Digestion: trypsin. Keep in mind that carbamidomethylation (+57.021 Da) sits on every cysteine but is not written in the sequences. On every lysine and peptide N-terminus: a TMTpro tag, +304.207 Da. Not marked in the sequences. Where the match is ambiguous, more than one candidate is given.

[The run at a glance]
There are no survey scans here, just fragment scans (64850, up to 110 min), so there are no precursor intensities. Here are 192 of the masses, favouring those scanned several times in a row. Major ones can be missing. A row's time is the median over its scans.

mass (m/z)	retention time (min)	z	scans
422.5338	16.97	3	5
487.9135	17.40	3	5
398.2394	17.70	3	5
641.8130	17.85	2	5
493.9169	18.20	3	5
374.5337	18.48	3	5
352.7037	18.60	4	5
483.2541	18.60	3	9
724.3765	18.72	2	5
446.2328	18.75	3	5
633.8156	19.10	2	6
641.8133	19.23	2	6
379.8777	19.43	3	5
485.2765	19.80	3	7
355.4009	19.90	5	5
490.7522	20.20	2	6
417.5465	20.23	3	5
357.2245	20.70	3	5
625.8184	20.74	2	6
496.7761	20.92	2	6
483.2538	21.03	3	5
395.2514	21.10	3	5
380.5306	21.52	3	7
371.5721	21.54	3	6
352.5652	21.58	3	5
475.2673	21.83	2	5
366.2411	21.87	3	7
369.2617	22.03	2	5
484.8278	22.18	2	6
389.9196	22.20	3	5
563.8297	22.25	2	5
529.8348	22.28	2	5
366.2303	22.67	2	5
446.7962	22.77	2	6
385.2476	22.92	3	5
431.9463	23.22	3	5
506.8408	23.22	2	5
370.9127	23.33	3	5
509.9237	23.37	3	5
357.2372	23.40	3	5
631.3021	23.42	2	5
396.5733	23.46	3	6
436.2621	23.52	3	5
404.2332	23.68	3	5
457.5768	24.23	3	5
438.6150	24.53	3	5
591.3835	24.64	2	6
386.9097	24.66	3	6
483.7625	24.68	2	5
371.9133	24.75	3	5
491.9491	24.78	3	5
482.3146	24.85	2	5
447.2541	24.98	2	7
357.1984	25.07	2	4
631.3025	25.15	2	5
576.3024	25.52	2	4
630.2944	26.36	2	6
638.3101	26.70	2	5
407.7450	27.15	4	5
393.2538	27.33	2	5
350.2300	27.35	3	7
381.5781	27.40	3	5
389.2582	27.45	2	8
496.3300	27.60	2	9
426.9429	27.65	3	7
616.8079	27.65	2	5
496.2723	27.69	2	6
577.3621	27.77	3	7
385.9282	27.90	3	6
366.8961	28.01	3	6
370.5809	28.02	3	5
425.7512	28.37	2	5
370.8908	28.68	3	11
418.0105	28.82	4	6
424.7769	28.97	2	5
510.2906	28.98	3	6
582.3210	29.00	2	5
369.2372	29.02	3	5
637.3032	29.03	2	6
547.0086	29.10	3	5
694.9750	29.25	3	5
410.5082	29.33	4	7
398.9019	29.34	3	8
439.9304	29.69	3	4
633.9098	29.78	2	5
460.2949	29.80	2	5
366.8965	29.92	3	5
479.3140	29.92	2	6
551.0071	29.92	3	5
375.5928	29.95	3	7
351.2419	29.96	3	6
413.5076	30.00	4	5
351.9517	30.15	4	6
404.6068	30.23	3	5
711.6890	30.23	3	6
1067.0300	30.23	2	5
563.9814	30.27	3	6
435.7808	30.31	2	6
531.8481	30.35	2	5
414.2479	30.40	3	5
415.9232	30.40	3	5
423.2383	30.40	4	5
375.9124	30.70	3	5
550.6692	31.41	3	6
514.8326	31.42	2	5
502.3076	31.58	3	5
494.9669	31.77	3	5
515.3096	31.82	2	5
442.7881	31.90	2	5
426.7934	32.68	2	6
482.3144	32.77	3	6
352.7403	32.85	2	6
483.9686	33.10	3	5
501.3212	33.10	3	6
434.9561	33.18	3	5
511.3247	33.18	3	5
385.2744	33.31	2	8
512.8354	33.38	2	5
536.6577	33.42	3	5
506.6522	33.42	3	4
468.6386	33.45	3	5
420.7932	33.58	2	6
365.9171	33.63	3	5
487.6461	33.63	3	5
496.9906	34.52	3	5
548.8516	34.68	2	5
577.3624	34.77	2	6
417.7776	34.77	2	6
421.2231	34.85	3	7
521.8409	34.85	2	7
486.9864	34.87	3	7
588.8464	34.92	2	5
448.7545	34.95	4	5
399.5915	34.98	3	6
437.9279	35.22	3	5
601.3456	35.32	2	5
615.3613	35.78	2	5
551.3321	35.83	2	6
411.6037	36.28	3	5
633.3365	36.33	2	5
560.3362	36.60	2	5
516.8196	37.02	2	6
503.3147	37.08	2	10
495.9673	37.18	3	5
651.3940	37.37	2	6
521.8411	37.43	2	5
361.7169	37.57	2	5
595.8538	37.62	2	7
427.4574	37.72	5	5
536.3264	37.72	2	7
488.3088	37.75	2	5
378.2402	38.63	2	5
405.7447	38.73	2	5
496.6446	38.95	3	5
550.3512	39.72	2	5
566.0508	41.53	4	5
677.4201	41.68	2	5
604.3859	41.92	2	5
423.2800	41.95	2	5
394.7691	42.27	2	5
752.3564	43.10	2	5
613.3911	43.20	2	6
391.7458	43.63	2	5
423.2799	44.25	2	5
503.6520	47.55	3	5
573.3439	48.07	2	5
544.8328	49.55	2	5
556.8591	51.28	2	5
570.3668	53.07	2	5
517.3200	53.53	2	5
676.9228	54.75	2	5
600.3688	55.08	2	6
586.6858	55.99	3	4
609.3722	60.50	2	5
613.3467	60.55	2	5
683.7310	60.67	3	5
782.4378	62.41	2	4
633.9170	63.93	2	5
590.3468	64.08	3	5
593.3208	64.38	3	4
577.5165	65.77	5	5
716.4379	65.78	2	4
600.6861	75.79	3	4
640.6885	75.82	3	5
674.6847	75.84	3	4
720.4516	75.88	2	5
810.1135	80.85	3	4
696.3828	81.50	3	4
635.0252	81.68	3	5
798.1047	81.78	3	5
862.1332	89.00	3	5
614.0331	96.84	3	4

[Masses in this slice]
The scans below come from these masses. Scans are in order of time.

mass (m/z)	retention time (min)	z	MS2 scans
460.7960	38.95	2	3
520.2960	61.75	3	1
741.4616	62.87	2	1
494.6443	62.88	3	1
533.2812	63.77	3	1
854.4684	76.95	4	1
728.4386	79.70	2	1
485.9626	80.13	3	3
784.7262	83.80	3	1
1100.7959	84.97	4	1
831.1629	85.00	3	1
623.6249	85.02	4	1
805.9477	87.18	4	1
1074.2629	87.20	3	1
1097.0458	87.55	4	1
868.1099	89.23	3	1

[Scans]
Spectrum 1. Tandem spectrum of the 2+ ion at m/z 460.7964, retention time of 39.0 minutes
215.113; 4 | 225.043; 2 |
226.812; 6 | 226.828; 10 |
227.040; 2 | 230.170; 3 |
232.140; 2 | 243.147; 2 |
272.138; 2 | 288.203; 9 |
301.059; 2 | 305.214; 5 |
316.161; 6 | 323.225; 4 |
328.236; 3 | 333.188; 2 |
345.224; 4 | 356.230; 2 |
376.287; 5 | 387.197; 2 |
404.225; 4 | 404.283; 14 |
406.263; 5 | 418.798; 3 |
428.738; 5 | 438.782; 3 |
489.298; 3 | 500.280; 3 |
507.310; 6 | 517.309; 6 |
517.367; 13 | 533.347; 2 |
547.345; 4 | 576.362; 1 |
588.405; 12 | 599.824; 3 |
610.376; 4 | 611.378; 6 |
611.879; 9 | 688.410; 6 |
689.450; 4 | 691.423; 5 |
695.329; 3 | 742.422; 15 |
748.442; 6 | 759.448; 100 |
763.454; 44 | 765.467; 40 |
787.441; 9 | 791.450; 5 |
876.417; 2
Ranked matches: none found

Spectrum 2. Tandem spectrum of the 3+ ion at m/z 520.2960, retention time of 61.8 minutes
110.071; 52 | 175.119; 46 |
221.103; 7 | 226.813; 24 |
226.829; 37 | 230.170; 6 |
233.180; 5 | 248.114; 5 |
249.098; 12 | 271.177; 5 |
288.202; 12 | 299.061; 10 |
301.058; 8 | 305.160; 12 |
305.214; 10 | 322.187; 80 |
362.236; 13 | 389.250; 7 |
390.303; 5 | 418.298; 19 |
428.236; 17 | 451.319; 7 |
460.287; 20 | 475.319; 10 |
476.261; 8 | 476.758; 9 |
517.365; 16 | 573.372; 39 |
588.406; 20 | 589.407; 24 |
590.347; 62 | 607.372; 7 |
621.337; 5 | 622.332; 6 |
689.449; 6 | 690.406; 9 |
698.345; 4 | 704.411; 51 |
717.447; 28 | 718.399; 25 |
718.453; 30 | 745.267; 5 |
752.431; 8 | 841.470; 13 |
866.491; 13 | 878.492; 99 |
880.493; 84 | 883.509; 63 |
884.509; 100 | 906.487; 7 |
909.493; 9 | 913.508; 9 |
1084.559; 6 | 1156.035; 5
Ranked matches: {"GIDQHMLATLR": "confident"}
Annotated peaks: b3 at 590.35, immonium H at 110.07, y6 at 704.41, y1 at 175.12, y5 at 573.37, b4 at 718.40, y4 at 460.29, b5++ at 428.24, y7 at 841.47, b1 at 362.24, y2 at 288.20, tag ion at 305.21, b2 at 475.32, y8-NH3++ at 476.76, a4 at 690.41, y8-H2O++ at 476.26, y3 at 389.25, y9 at 1084.56, y2-NH3 at 271.18

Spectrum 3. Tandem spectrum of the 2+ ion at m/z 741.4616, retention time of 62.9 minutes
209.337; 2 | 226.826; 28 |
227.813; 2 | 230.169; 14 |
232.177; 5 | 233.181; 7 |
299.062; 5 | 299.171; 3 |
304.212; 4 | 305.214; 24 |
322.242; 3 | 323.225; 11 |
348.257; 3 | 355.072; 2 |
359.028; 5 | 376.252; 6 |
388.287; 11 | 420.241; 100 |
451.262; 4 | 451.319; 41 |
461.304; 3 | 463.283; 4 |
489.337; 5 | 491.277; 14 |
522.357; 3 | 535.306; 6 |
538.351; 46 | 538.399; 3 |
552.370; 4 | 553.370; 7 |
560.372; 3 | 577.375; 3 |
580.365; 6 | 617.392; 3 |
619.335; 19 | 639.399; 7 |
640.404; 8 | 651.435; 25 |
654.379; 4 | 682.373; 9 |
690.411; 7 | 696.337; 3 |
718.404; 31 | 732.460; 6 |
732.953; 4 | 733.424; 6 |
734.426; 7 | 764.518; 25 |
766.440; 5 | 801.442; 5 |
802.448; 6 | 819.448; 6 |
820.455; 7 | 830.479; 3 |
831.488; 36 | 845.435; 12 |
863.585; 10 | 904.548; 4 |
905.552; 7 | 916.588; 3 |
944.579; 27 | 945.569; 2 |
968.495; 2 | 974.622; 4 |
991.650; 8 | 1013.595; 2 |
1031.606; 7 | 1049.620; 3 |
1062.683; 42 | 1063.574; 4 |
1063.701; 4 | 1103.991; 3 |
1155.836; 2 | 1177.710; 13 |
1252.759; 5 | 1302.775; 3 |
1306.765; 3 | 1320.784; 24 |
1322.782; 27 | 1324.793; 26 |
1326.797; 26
Ranked matches: {"N(+0.98)AQVLISK": "confident"}
Annotated peaks: b1 at 420.24, y2 at 538.35, y7 at 1062.68, y1 at 451.32, b5 at 831.49, b4 at 718.40, b6 at 944.58, y3 at 651.44, y4 at 764.52, tag ion at 305.21, b3 at 619.34, b2 at 491.28, y5 at 863.59, y6 at 991.65, b7 at 1031.61, a4 at 690.41, parent-H2O++ at 732.46, y6-NH3 at 974.62, a2 at 463.28, parent-NH3++ at 732.95, int(AQV) at 299.17, b7-H2O at 1013.60

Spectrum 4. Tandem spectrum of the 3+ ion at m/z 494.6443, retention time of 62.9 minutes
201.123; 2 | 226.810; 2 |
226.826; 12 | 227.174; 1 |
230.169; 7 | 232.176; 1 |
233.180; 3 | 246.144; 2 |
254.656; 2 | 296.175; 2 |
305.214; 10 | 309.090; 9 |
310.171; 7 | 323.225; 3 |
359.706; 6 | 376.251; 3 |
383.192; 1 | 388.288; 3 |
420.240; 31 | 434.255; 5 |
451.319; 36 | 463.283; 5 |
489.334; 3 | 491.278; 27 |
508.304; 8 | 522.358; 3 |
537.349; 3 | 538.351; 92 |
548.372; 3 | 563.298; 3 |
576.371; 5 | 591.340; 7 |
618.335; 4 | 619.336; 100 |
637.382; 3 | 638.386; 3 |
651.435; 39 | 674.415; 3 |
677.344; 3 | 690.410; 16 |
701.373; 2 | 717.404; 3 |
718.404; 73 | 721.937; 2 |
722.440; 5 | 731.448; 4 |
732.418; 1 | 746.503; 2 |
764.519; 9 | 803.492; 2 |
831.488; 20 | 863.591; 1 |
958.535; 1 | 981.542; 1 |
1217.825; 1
Same neutral mass as scan 3, at another charge and at about the same time. The peaks in common include that scan's b3, b4, b5, y1, y2, y3, y4 and y5.
Ranked matches: {"N(+0.98)AQVLISK": "confident"}
Annotated peaks: b3 at 619.34, y2 at 538.35, b4 at 718.40, y3 at 651.44, y1 at 451.32, b1 at 420.24, b2 at 491.28, b5 at 831.49, a4 at 690.41, tag ion at 305.21, y4 at 764.52, a3 at 591.34, a2 at 463.28, int(IS) at 201.12, y4-H2O at 746.50, a5 at 803.49, b4-NH3 at 701.37, int(LI) at 227.17, y5 at 863.59

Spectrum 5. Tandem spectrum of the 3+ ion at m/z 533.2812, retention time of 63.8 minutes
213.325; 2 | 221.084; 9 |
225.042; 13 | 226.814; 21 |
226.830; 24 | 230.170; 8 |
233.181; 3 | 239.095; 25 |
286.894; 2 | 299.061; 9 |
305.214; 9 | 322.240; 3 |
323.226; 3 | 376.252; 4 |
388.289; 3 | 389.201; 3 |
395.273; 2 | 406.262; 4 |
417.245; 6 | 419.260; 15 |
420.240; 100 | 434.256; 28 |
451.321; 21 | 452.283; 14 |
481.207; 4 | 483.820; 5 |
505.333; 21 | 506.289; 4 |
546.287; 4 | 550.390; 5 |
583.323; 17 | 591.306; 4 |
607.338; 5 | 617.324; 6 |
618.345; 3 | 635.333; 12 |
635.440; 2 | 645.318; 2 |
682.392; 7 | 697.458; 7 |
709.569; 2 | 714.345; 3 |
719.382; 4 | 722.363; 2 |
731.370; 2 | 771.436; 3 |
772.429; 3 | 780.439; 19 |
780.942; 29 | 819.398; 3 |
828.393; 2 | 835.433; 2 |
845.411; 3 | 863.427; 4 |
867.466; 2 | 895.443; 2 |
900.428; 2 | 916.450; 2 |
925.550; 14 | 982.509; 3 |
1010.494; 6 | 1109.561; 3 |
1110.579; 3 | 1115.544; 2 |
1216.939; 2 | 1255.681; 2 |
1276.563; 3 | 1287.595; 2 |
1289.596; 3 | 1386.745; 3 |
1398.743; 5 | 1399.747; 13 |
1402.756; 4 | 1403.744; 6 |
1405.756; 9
Ranked matches: {"FMVANNAELER": "fairly confident"}
Annotated peaks: b2 at 583.32, b1 at 452.28, tag ion at 305.21, b3 at 682.39, y3 at 417.25, y5 at 617.32, y4 at 546.29, y7 at 845.41, y6-NH3 at 714.35, y6 at 731.37, y8 at 916.45, y7-NH3 at 828.39, b5 at 867.47

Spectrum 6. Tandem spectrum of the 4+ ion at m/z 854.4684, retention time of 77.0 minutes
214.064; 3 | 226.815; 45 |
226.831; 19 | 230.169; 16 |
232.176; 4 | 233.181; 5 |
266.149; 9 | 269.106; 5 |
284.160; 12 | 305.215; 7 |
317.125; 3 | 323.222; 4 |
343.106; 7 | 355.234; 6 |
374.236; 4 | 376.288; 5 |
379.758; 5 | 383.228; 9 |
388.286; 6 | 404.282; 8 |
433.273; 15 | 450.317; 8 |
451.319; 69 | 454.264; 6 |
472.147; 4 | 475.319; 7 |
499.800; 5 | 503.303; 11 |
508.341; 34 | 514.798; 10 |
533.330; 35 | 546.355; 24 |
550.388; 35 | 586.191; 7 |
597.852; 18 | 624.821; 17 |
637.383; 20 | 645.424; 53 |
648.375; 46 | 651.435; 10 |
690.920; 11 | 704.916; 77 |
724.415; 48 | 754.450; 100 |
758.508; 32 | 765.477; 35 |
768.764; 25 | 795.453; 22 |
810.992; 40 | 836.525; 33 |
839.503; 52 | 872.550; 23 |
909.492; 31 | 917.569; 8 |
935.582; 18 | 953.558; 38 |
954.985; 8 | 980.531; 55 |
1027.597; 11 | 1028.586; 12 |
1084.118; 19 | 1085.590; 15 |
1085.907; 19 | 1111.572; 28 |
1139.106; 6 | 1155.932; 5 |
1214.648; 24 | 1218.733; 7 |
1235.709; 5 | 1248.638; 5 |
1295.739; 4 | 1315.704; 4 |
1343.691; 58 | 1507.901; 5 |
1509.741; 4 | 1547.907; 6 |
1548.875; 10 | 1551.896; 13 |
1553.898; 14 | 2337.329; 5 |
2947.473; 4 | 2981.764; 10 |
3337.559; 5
Ranked matches: {"VKNDETLVLGVEFNHMANASEGK": "confident"}
Annotated peaks: b8++ at 754.45, b7++ at 704.92, y1 at 451.32, y7 at 980.53, b10++ at 839.50, y4 at 724.42, b6++ at 648.38, b9++ at 810.99, b12++ at 953.56, b4++ at 533.33, y2 at 508.34, y6 at 909.49, y8 at 1111.57, b15+++ at 768.76, y5 at 795.45, y3 at 637.38, b14++ at 1084.12, b5++ at 597.85, y9++ at 624.82, b1 at 404.28, tag ion at 305.22, int(HM) at 269.11, b8 at 1507.90, a1 at 376.29, y9 at 1248.64, b6 at 1295.74, y11 at 1509.74, int(MAN) at 317.13

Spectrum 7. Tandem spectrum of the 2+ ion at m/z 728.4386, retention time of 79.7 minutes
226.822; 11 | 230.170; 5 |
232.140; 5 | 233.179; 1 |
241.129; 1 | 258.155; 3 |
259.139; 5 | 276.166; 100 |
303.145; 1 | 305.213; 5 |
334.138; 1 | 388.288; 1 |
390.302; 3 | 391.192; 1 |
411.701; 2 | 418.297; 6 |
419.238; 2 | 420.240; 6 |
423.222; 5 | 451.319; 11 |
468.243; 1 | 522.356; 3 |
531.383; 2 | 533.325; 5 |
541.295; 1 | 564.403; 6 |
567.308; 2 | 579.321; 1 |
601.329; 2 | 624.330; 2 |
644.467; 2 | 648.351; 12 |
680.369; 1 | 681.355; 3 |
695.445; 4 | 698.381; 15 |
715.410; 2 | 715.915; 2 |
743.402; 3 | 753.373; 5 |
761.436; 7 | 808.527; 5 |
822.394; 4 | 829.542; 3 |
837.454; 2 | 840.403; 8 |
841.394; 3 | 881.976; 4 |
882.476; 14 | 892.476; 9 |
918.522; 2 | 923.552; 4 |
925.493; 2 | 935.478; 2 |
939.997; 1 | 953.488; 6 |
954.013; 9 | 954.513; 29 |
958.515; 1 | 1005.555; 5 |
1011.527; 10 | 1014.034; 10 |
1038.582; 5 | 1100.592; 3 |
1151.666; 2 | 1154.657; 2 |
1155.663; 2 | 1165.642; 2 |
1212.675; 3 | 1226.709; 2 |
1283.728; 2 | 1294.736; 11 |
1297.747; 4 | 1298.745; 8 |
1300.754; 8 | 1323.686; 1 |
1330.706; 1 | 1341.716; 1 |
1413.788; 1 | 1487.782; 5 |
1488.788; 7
Ranked matches: {"IDDLMLK": "confident"}
Annotated peaks: b3 at 648.35, y1 at 451.32, b5 at 892.48, b4 at 761.44, y2 at 564.40, b1 at 418.30, b6 at 1005.56, tag ion at 305.21, b2 at 533.33, y4 at 808.53, y6 at 1038.58, y5 at 923.55, y3 at 695.45, a1 at 390.30
Probably co-isolated: DFGESLLVYRPPIDTR (3+), giving y2 at 276.17, y3 at 391.19, b2 at 567.31, y5 at 601.33, b3 at 624.33, y6 at 698.38, b4 at 753.37, b5 at 840.40, b6 at 953.49, b8 at 1165.64

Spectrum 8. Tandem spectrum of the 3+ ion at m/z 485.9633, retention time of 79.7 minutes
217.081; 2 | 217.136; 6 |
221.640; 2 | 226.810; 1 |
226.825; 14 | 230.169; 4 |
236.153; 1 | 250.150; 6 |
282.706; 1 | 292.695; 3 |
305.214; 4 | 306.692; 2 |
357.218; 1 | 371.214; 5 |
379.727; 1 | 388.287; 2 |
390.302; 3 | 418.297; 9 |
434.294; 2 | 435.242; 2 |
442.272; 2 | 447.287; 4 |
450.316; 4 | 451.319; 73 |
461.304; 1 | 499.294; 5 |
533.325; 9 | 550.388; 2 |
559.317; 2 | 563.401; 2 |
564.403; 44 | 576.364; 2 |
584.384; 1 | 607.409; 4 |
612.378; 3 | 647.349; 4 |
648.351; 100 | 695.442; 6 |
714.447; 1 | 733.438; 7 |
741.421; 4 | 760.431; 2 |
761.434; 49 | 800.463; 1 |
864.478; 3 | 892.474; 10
The same neutral mass as scan 7, in a different charge state and at about the same time. Shared peaks include that scan's b1, b2, b3, b4, b5, y1, y2 and y3.
Ranked matches: {"IDDLMLK": "confident"}
Annotated peaks: b3 at 648.35, y1 at 451.32, b4 at 761.43, y2 at 564.40, b5 at 892.47, b2 at 533.33, b1 at 418.30, a4 at 733.44, y3 at 695.44, tag ion at 305.21, a1 at 390.30, a5 at 864.48, y1-NH3 at 434.29, y2++ at 282.71

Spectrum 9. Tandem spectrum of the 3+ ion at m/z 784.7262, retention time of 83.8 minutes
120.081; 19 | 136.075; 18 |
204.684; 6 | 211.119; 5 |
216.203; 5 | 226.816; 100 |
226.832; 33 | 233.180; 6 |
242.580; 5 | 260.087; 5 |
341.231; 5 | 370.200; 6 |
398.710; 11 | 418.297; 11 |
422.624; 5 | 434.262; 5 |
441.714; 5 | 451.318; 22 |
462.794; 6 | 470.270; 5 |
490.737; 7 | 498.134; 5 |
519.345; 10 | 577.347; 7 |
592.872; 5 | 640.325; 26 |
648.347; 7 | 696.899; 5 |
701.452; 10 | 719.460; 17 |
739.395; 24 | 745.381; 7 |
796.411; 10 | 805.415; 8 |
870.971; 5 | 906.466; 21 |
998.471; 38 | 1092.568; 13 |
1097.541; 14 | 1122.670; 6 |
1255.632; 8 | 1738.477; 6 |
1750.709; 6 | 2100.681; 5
Ranked matches: unassigned

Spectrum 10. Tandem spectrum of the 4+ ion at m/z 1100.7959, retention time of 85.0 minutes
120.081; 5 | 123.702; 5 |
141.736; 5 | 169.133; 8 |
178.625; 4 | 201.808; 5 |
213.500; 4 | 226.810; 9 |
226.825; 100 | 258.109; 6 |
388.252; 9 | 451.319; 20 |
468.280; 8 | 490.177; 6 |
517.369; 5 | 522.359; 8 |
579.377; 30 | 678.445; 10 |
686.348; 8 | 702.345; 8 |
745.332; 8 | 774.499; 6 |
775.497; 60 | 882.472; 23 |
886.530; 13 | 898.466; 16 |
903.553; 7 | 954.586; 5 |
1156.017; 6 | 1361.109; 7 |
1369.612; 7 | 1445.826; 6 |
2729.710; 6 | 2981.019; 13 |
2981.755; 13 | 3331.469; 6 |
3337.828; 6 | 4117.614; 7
Ranked matches: {"YSM(+15.99)PVPM(+15.99)MNIINGGEHADNNVDIQEFMIQPVGAK": "doubtful", "YSM(+15.99)PVPMM(+15.99)NIINGGEHADNNVDIQEFMIQPVGAK": "doubtful", "YSMPVPM(+15.99)M(+15.99)NIINGGEHADNNVDIQEFMIQPVGAK": "doubtful", "YSMPVPMM(+15.99)NIINGGEHADNNVDIQEFM(+15.99)IQPVGAK": "doubtful"}
These differ only in where the modification sits.
Annotated peaks (best match): y5 at 775.50, y3 at 579.38, y1 at 451.32, b5 at 898.47, y6-NH3 at 886.53, y4 at 678.45, y5++ at 388.25, b3 at 702.35, b1 at 468.28, y2 at 522.36, y6 at 903.55, int(PM(+15.99)MN) at 490.18, int(QE) at 258.11, immonium F at 120.08

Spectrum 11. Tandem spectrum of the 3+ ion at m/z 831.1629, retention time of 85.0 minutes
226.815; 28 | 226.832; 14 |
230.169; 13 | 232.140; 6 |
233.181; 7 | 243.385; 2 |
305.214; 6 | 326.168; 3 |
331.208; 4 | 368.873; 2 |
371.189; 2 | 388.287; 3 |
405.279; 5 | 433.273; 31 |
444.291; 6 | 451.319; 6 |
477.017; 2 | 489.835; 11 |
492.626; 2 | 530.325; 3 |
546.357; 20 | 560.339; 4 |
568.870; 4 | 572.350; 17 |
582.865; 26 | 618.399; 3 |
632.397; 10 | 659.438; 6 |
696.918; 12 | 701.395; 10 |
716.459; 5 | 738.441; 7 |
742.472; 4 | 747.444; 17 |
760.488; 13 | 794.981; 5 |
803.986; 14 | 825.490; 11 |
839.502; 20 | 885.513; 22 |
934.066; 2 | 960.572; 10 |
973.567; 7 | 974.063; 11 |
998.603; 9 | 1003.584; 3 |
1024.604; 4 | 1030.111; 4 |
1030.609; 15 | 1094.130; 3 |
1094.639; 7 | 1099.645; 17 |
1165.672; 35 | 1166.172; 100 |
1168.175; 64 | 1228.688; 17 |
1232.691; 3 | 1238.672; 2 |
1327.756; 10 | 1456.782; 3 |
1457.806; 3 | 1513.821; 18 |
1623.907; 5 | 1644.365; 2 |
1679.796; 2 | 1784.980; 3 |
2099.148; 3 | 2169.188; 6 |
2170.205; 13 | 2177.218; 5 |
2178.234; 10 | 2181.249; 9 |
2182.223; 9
Ranked matches: {"QIKGEVETIALEQLVGR": "confident"}
Annotated peaks: b1 at 433.27, b5++ at 582.87, y8 at 885.51, b10++ at 839.50, b2 at 546.36, y14 at 1513.82, y5 at 572.35, y10 at 1099.65, b8++ at 747.44, y11 at 1228.69, b9++ at 803.99, b7++ at 696.92, y15++ isotope at 974.06, parent-NH3+++ at 825.49, b3++ at 489.84, b6++ at 632.40, y6 at 701.40, b12++ at 960.57, y12 at 1327.76, y9 at 998.60, y15++ at 973.57, b8-H2O++ at 738.44, tag ion at 305.21, y2 at 232.14, y4 at 444.29, b9-H2O++ at 794.98, a1 at 405.28, y3 at 331.21, b13++ at 1024.60, y16++ at 1030.11, int(LEQ) at 371.19

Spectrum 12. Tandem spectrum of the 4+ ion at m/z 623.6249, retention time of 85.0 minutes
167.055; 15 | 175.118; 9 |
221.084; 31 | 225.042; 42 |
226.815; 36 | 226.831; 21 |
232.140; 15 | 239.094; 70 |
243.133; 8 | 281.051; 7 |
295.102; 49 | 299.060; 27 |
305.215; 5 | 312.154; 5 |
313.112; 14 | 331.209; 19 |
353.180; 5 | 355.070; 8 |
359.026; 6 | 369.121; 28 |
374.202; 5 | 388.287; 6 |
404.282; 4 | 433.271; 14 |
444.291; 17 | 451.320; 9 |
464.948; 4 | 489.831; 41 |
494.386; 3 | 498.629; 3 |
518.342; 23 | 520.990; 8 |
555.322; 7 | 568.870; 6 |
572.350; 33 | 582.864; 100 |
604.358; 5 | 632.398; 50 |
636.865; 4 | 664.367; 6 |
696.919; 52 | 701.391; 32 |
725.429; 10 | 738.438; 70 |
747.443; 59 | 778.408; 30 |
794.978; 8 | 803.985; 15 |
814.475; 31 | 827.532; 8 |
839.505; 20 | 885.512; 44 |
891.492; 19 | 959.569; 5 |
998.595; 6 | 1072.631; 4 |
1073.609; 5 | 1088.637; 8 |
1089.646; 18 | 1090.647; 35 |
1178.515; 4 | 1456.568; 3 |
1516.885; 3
Same neutral mass as scan 11, in a different charge state and at about the same time. Shared peaks include scan 11's b10++, y2, y3, y4, y5, y6, y8 and y9.
Ranked matches: {"QIKGEVETIALEQLVGR": "confident"}
Annotated peaks: b5++ at 582.86, b8-H2O++ at 738.44, b8++ at 747.44, b7++ at 696.92, b6++ at 632.40, y8 at 885.51, b3++ at 489.83, y5 at 572.35, y6 at 701.39, y7 at 814.48, b4++ at 518.34, b10++ at 839.51, y3 at 331.21, y4 at 444.29, b9++ at 803.99, y2 at 232.14, b1 at 433.27, y1 at 175.12, b9-H2O++ at 794.98, int(LE) at 243.13, y5-NH3 at 555.32, y9 at 998.60, tag ion at 305.22, b14-NH3++ at 1072.63

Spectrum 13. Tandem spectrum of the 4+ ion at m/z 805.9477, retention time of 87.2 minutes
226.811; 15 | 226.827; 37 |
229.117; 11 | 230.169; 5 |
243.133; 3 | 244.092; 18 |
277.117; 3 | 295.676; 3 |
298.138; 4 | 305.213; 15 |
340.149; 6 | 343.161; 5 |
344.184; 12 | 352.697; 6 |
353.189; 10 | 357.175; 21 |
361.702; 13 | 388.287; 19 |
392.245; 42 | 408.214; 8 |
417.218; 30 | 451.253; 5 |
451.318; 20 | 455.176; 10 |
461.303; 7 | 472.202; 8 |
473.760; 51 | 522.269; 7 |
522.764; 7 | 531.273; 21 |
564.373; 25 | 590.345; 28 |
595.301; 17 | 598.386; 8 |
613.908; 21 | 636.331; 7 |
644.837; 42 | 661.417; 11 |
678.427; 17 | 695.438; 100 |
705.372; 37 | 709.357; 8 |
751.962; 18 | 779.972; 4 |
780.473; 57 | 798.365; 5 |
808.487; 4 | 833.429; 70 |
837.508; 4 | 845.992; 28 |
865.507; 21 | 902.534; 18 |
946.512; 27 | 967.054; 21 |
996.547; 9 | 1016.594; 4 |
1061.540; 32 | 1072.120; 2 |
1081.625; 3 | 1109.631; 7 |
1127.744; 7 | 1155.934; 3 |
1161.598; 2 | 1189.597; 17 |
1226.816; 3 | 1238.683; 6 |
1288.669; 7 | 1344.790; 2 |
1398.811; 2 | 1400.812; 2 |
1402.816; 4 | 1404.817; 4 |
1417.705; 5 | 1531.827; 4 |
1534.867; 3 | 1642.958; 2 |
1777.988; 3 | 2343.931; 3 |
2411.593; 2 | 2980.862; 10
Ranked matches: {"SPTDQLDQVELMGFEVKPFK": "confident"}
Annotated peaks: y3 at 695.44, b5 at 833.43, y8++ at 780.47, b1 at 392.25, b4 at 705.37, b7 at 1061.54, b3 at 590.35, y9++ at 845.99, b6 at 946.51, y4++ at 564.37, int(DQL) at 357.18, y11++ at 967.05, y5++ at 613.91, y1 at 451.32, y7++ at 751.96, y10++ at 902.53, int(DQ) at 244.09, y6++ at 678.43, b8 at 1189.60, tag ion at 305.21, int(LD) at 229.12, int(EVK) at 661.42, int(DQLD) at 472.20, y2 at 598.39, y4 at 1127.74, a2 at 461.30, b9 at 1288.67, int(DQV) at 343.16, b10 at 1417.71, int(FEVK) at 808.49, y12++ at 1016.59, int(EL) at 243.13, int(FE) at 277.12, y5 at 1226.82, a8 at 1161.60

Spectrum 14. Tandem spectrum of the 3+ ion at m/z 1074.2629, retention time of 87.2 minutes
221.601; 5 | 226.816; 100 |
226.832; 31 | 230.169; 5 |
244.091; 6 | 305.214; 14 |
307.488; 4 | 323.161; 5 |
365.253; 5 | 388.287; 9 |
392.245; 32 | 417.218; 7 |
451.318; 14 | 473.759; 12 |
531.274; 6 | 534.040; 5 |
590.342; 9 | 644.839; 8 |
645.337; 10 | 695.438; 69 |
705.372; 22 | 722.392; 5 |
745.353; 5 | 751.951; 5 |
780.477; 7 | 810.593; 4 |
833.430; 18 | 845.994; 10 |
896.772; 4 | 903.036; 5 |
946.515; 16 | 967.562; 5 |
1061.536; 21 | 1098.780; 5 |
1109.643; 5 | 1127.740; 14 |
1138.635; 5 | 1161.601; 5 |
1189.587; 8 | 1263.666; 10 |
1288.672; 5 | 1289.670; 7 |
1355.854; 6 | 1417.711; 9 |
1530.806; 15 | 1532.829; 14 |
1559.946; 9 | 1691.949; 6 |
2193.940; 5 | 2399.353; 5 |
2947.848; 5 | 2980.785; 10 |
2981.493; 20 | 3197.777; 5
Same neutral mass as scan 13, at another charge and at about the same time. The peaks in common include that scan's b9, b10, y1, y3, y4, y7++, y8++ and y9++.
Ranked matches: {"SPTDQLDQVELMGFEVKPFK": "confident"}
Annotated peaks: y3 at 695.44, b1 at 392.25, b4 at 705.37, b7 at 1061.54, b5 at 833.43, b6 at 946.52, b11 at 1530.81, tag ion at 305.21, y4 at 1127.74, y1 at 451.32, y9++ at 845.99, b17++ at 1263.67, y8 at 1559.95, b10 at 1417.71, b3 at 590.34, b8 at 1189.59, b9 isotope at 1289.67, y8++ at 780.48, y6 at 1355.85, int(DQ) at 244.09, y7++ at 751.95, a8 at 1161.60, b9 at 1288.67

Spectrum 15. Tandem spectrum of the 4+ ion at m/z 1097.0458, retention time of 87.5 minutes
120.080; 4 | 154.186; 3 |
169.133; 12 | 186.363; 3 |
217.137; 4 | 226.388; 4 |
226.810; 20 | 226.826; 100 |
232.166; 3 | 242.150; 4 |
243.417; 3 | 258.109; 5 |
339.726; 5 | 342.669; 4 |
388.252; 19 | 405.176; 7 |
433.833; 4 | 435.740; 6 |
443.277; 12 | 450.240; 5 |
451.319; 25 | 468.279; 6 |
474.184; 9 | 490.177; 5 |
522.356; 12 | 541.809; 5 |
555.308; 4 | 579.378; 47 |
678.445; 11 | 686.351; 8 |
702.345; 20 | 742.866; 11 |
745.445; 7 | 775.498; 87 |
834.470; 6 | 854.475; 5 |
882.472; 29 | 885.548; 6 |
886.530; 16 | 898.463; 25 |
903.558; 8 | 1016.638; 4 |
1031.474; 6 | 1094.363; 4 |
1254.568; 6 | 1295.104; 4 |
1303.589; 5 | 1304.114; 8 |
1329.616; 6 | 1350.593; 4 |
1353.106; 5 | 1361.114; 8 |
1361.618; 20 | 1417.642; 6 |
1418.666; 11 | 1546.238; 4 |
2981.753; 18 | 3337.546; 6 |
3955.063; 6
Ranked matches: {"YSM(+15.99)PVPMMNIIN(+0.98)GGEHADNNVDIQEFMIQPVGAK": "tentative", "YSMPVPM(+15.99)MNIIN(+0.98)GGEHADNNVDIQEFMIQPVGAK": "doubtful", "YSMPVPMM(+15.99)NIIN(+0.98)GGEHADNNVDIQEFMIQPVGAK": "doubtful", "YSM(+15.99)PVPMMNIINGGEHADN(+0.98)NVDIQEFMIQPVGAK": "doubtful"}
These differ only in where the modification sits.
Annotated peaks (best match): y5 at 775.50, y3 at 579.38, y1 at 451.32, b5 at 898.46, b22++ isotope at 1361.62, b3 at 702.35, y5++ at 388.25, y6-NH3 at 886.53, y2 at 522.36, y4 at 678.45, int(PMMN) at 474.18, y6 at 903.56, b22++ at 1361.11, int(QEF) at 405.18, b5-CH4SO at 834.47, b1 at 468.28, int(QE) at 258.11, b21++ at 1303.59, y4++ at 339.73, b2 at 555.31, y7 at 1016.64, int(IQ) at 242.15, immonium F at 120.08

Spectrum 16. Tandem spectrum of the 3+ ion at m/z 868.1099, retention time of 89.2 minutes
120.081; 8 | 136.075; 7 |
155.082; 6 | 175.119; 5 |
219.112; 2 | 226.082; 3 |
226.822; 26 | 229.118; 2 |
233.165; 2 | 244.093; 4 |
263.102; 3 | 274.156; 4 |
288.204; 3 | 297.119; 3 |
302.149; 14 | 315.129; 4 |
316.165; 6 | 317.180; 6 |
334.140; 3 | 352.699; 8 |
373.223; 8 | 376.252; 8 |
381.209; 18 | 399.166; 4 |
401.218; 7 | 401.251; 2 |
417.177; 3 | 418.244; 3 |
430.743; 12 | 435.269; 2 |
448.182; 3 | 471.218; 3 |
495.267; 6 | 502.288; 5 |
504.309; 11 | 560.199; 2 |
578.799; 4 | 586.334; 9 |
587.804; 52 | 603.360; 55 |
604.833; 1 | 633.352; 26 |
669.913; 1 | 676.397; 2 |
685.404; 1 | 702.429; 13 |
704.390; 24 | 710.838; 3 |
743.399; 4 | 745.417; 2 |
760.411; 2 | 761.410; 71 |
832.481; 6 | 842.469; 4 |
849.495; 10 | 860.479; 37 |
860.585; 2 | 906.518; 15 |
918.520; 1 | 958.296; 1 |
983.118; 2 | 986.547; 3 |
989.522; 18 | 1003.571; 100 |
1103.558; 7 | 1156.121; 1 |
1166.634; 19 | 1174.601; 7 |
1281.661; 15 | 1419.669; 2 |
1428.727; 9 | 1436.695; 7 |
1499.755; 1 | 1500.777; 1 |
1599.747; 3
Ranked matches: {"AQEAGVENAFDYPGFVPAFIR": "confident"}
Annotated peaks: y9 at 1003.57, b5 at 761.41, y5 at 603.36, b6 at 860.48, b3 at 633.35, b4 at 704.39, y10 at 1166.63, b7 at 989.52, y8 at 906.52, y11 at 1281.66, int(PGF) at 302.15, y6 at 702.43, b2 at 504.31, y7 at 849.50, y12 at 1428.73, y5-NH3 at 586.33, immonium F at 120.08, b1 at 376.25, immonium Y at 136.08, int(PGFV) at 401.22, b11 at 1436.70, b8 at 1103.56, b9 at 1174.60, a6 at 832.48, int(PAF) at 316.17, int(PG) at 155.08, y9++ at 502.29, y1 at 175.12, int(EN) at 244.09, int(ENA) at 315.13, b5-H2O at 743.40, b6-H2O at 842.47, y9-NH3 at 986.55, int(NAFD) at 448.18, int(ENA-H2O) at 297.12, y3-NH3 at 418.24, int(AFD) at 334.14, int(EN-H2O) at 226.08, int(FD) at 263.10, b12 at 1599.75, y2 at 288.20, y3 at 435.27, a4 at 676.40, int(VE) at 229.12, b11-NH3 at 1419.67, int(AF) at 219.11, y13 at 1499.76, y6-NH3 at 685.40

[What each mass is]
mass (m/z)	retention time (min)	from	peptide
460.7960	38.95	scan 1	unknown
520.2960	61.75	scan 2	GIDQHMLATLR
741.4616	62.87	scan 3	N(+0.98)AQVLISK
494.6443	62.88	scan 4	N(+0.98)AQVLISK
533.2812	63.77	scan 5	FMVANNAELER
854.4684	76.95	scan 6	VKNDETLVLGVEFNHMANASEGK
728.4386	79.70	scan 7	IDDLMLK
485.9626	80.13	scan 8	IDDLMLK
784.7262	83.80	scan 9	unknown
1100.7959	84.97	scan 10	YSM(+15.99)PVPM(+15.99)MNIINGGEHADNNVDIQEFMIQPVGAK (only a guess)
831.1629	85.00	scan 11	QIKGEVETIALEQLVGR
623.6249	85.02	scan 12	QIKGEVETIALEQLVGR
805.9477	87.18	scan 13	SPTDQLDQVELMGFEVKPFK
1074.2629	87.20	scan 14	SPTDQLDQVELMGFEVKPFK
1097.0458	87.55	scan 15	YSM(+15.99)PVPMMNIIN(+0.98)GGEHADNNVDIQEFMIQPVGAK (only a guess)
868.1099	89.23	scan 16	AQEAGVENAFDYPGFVPAFIR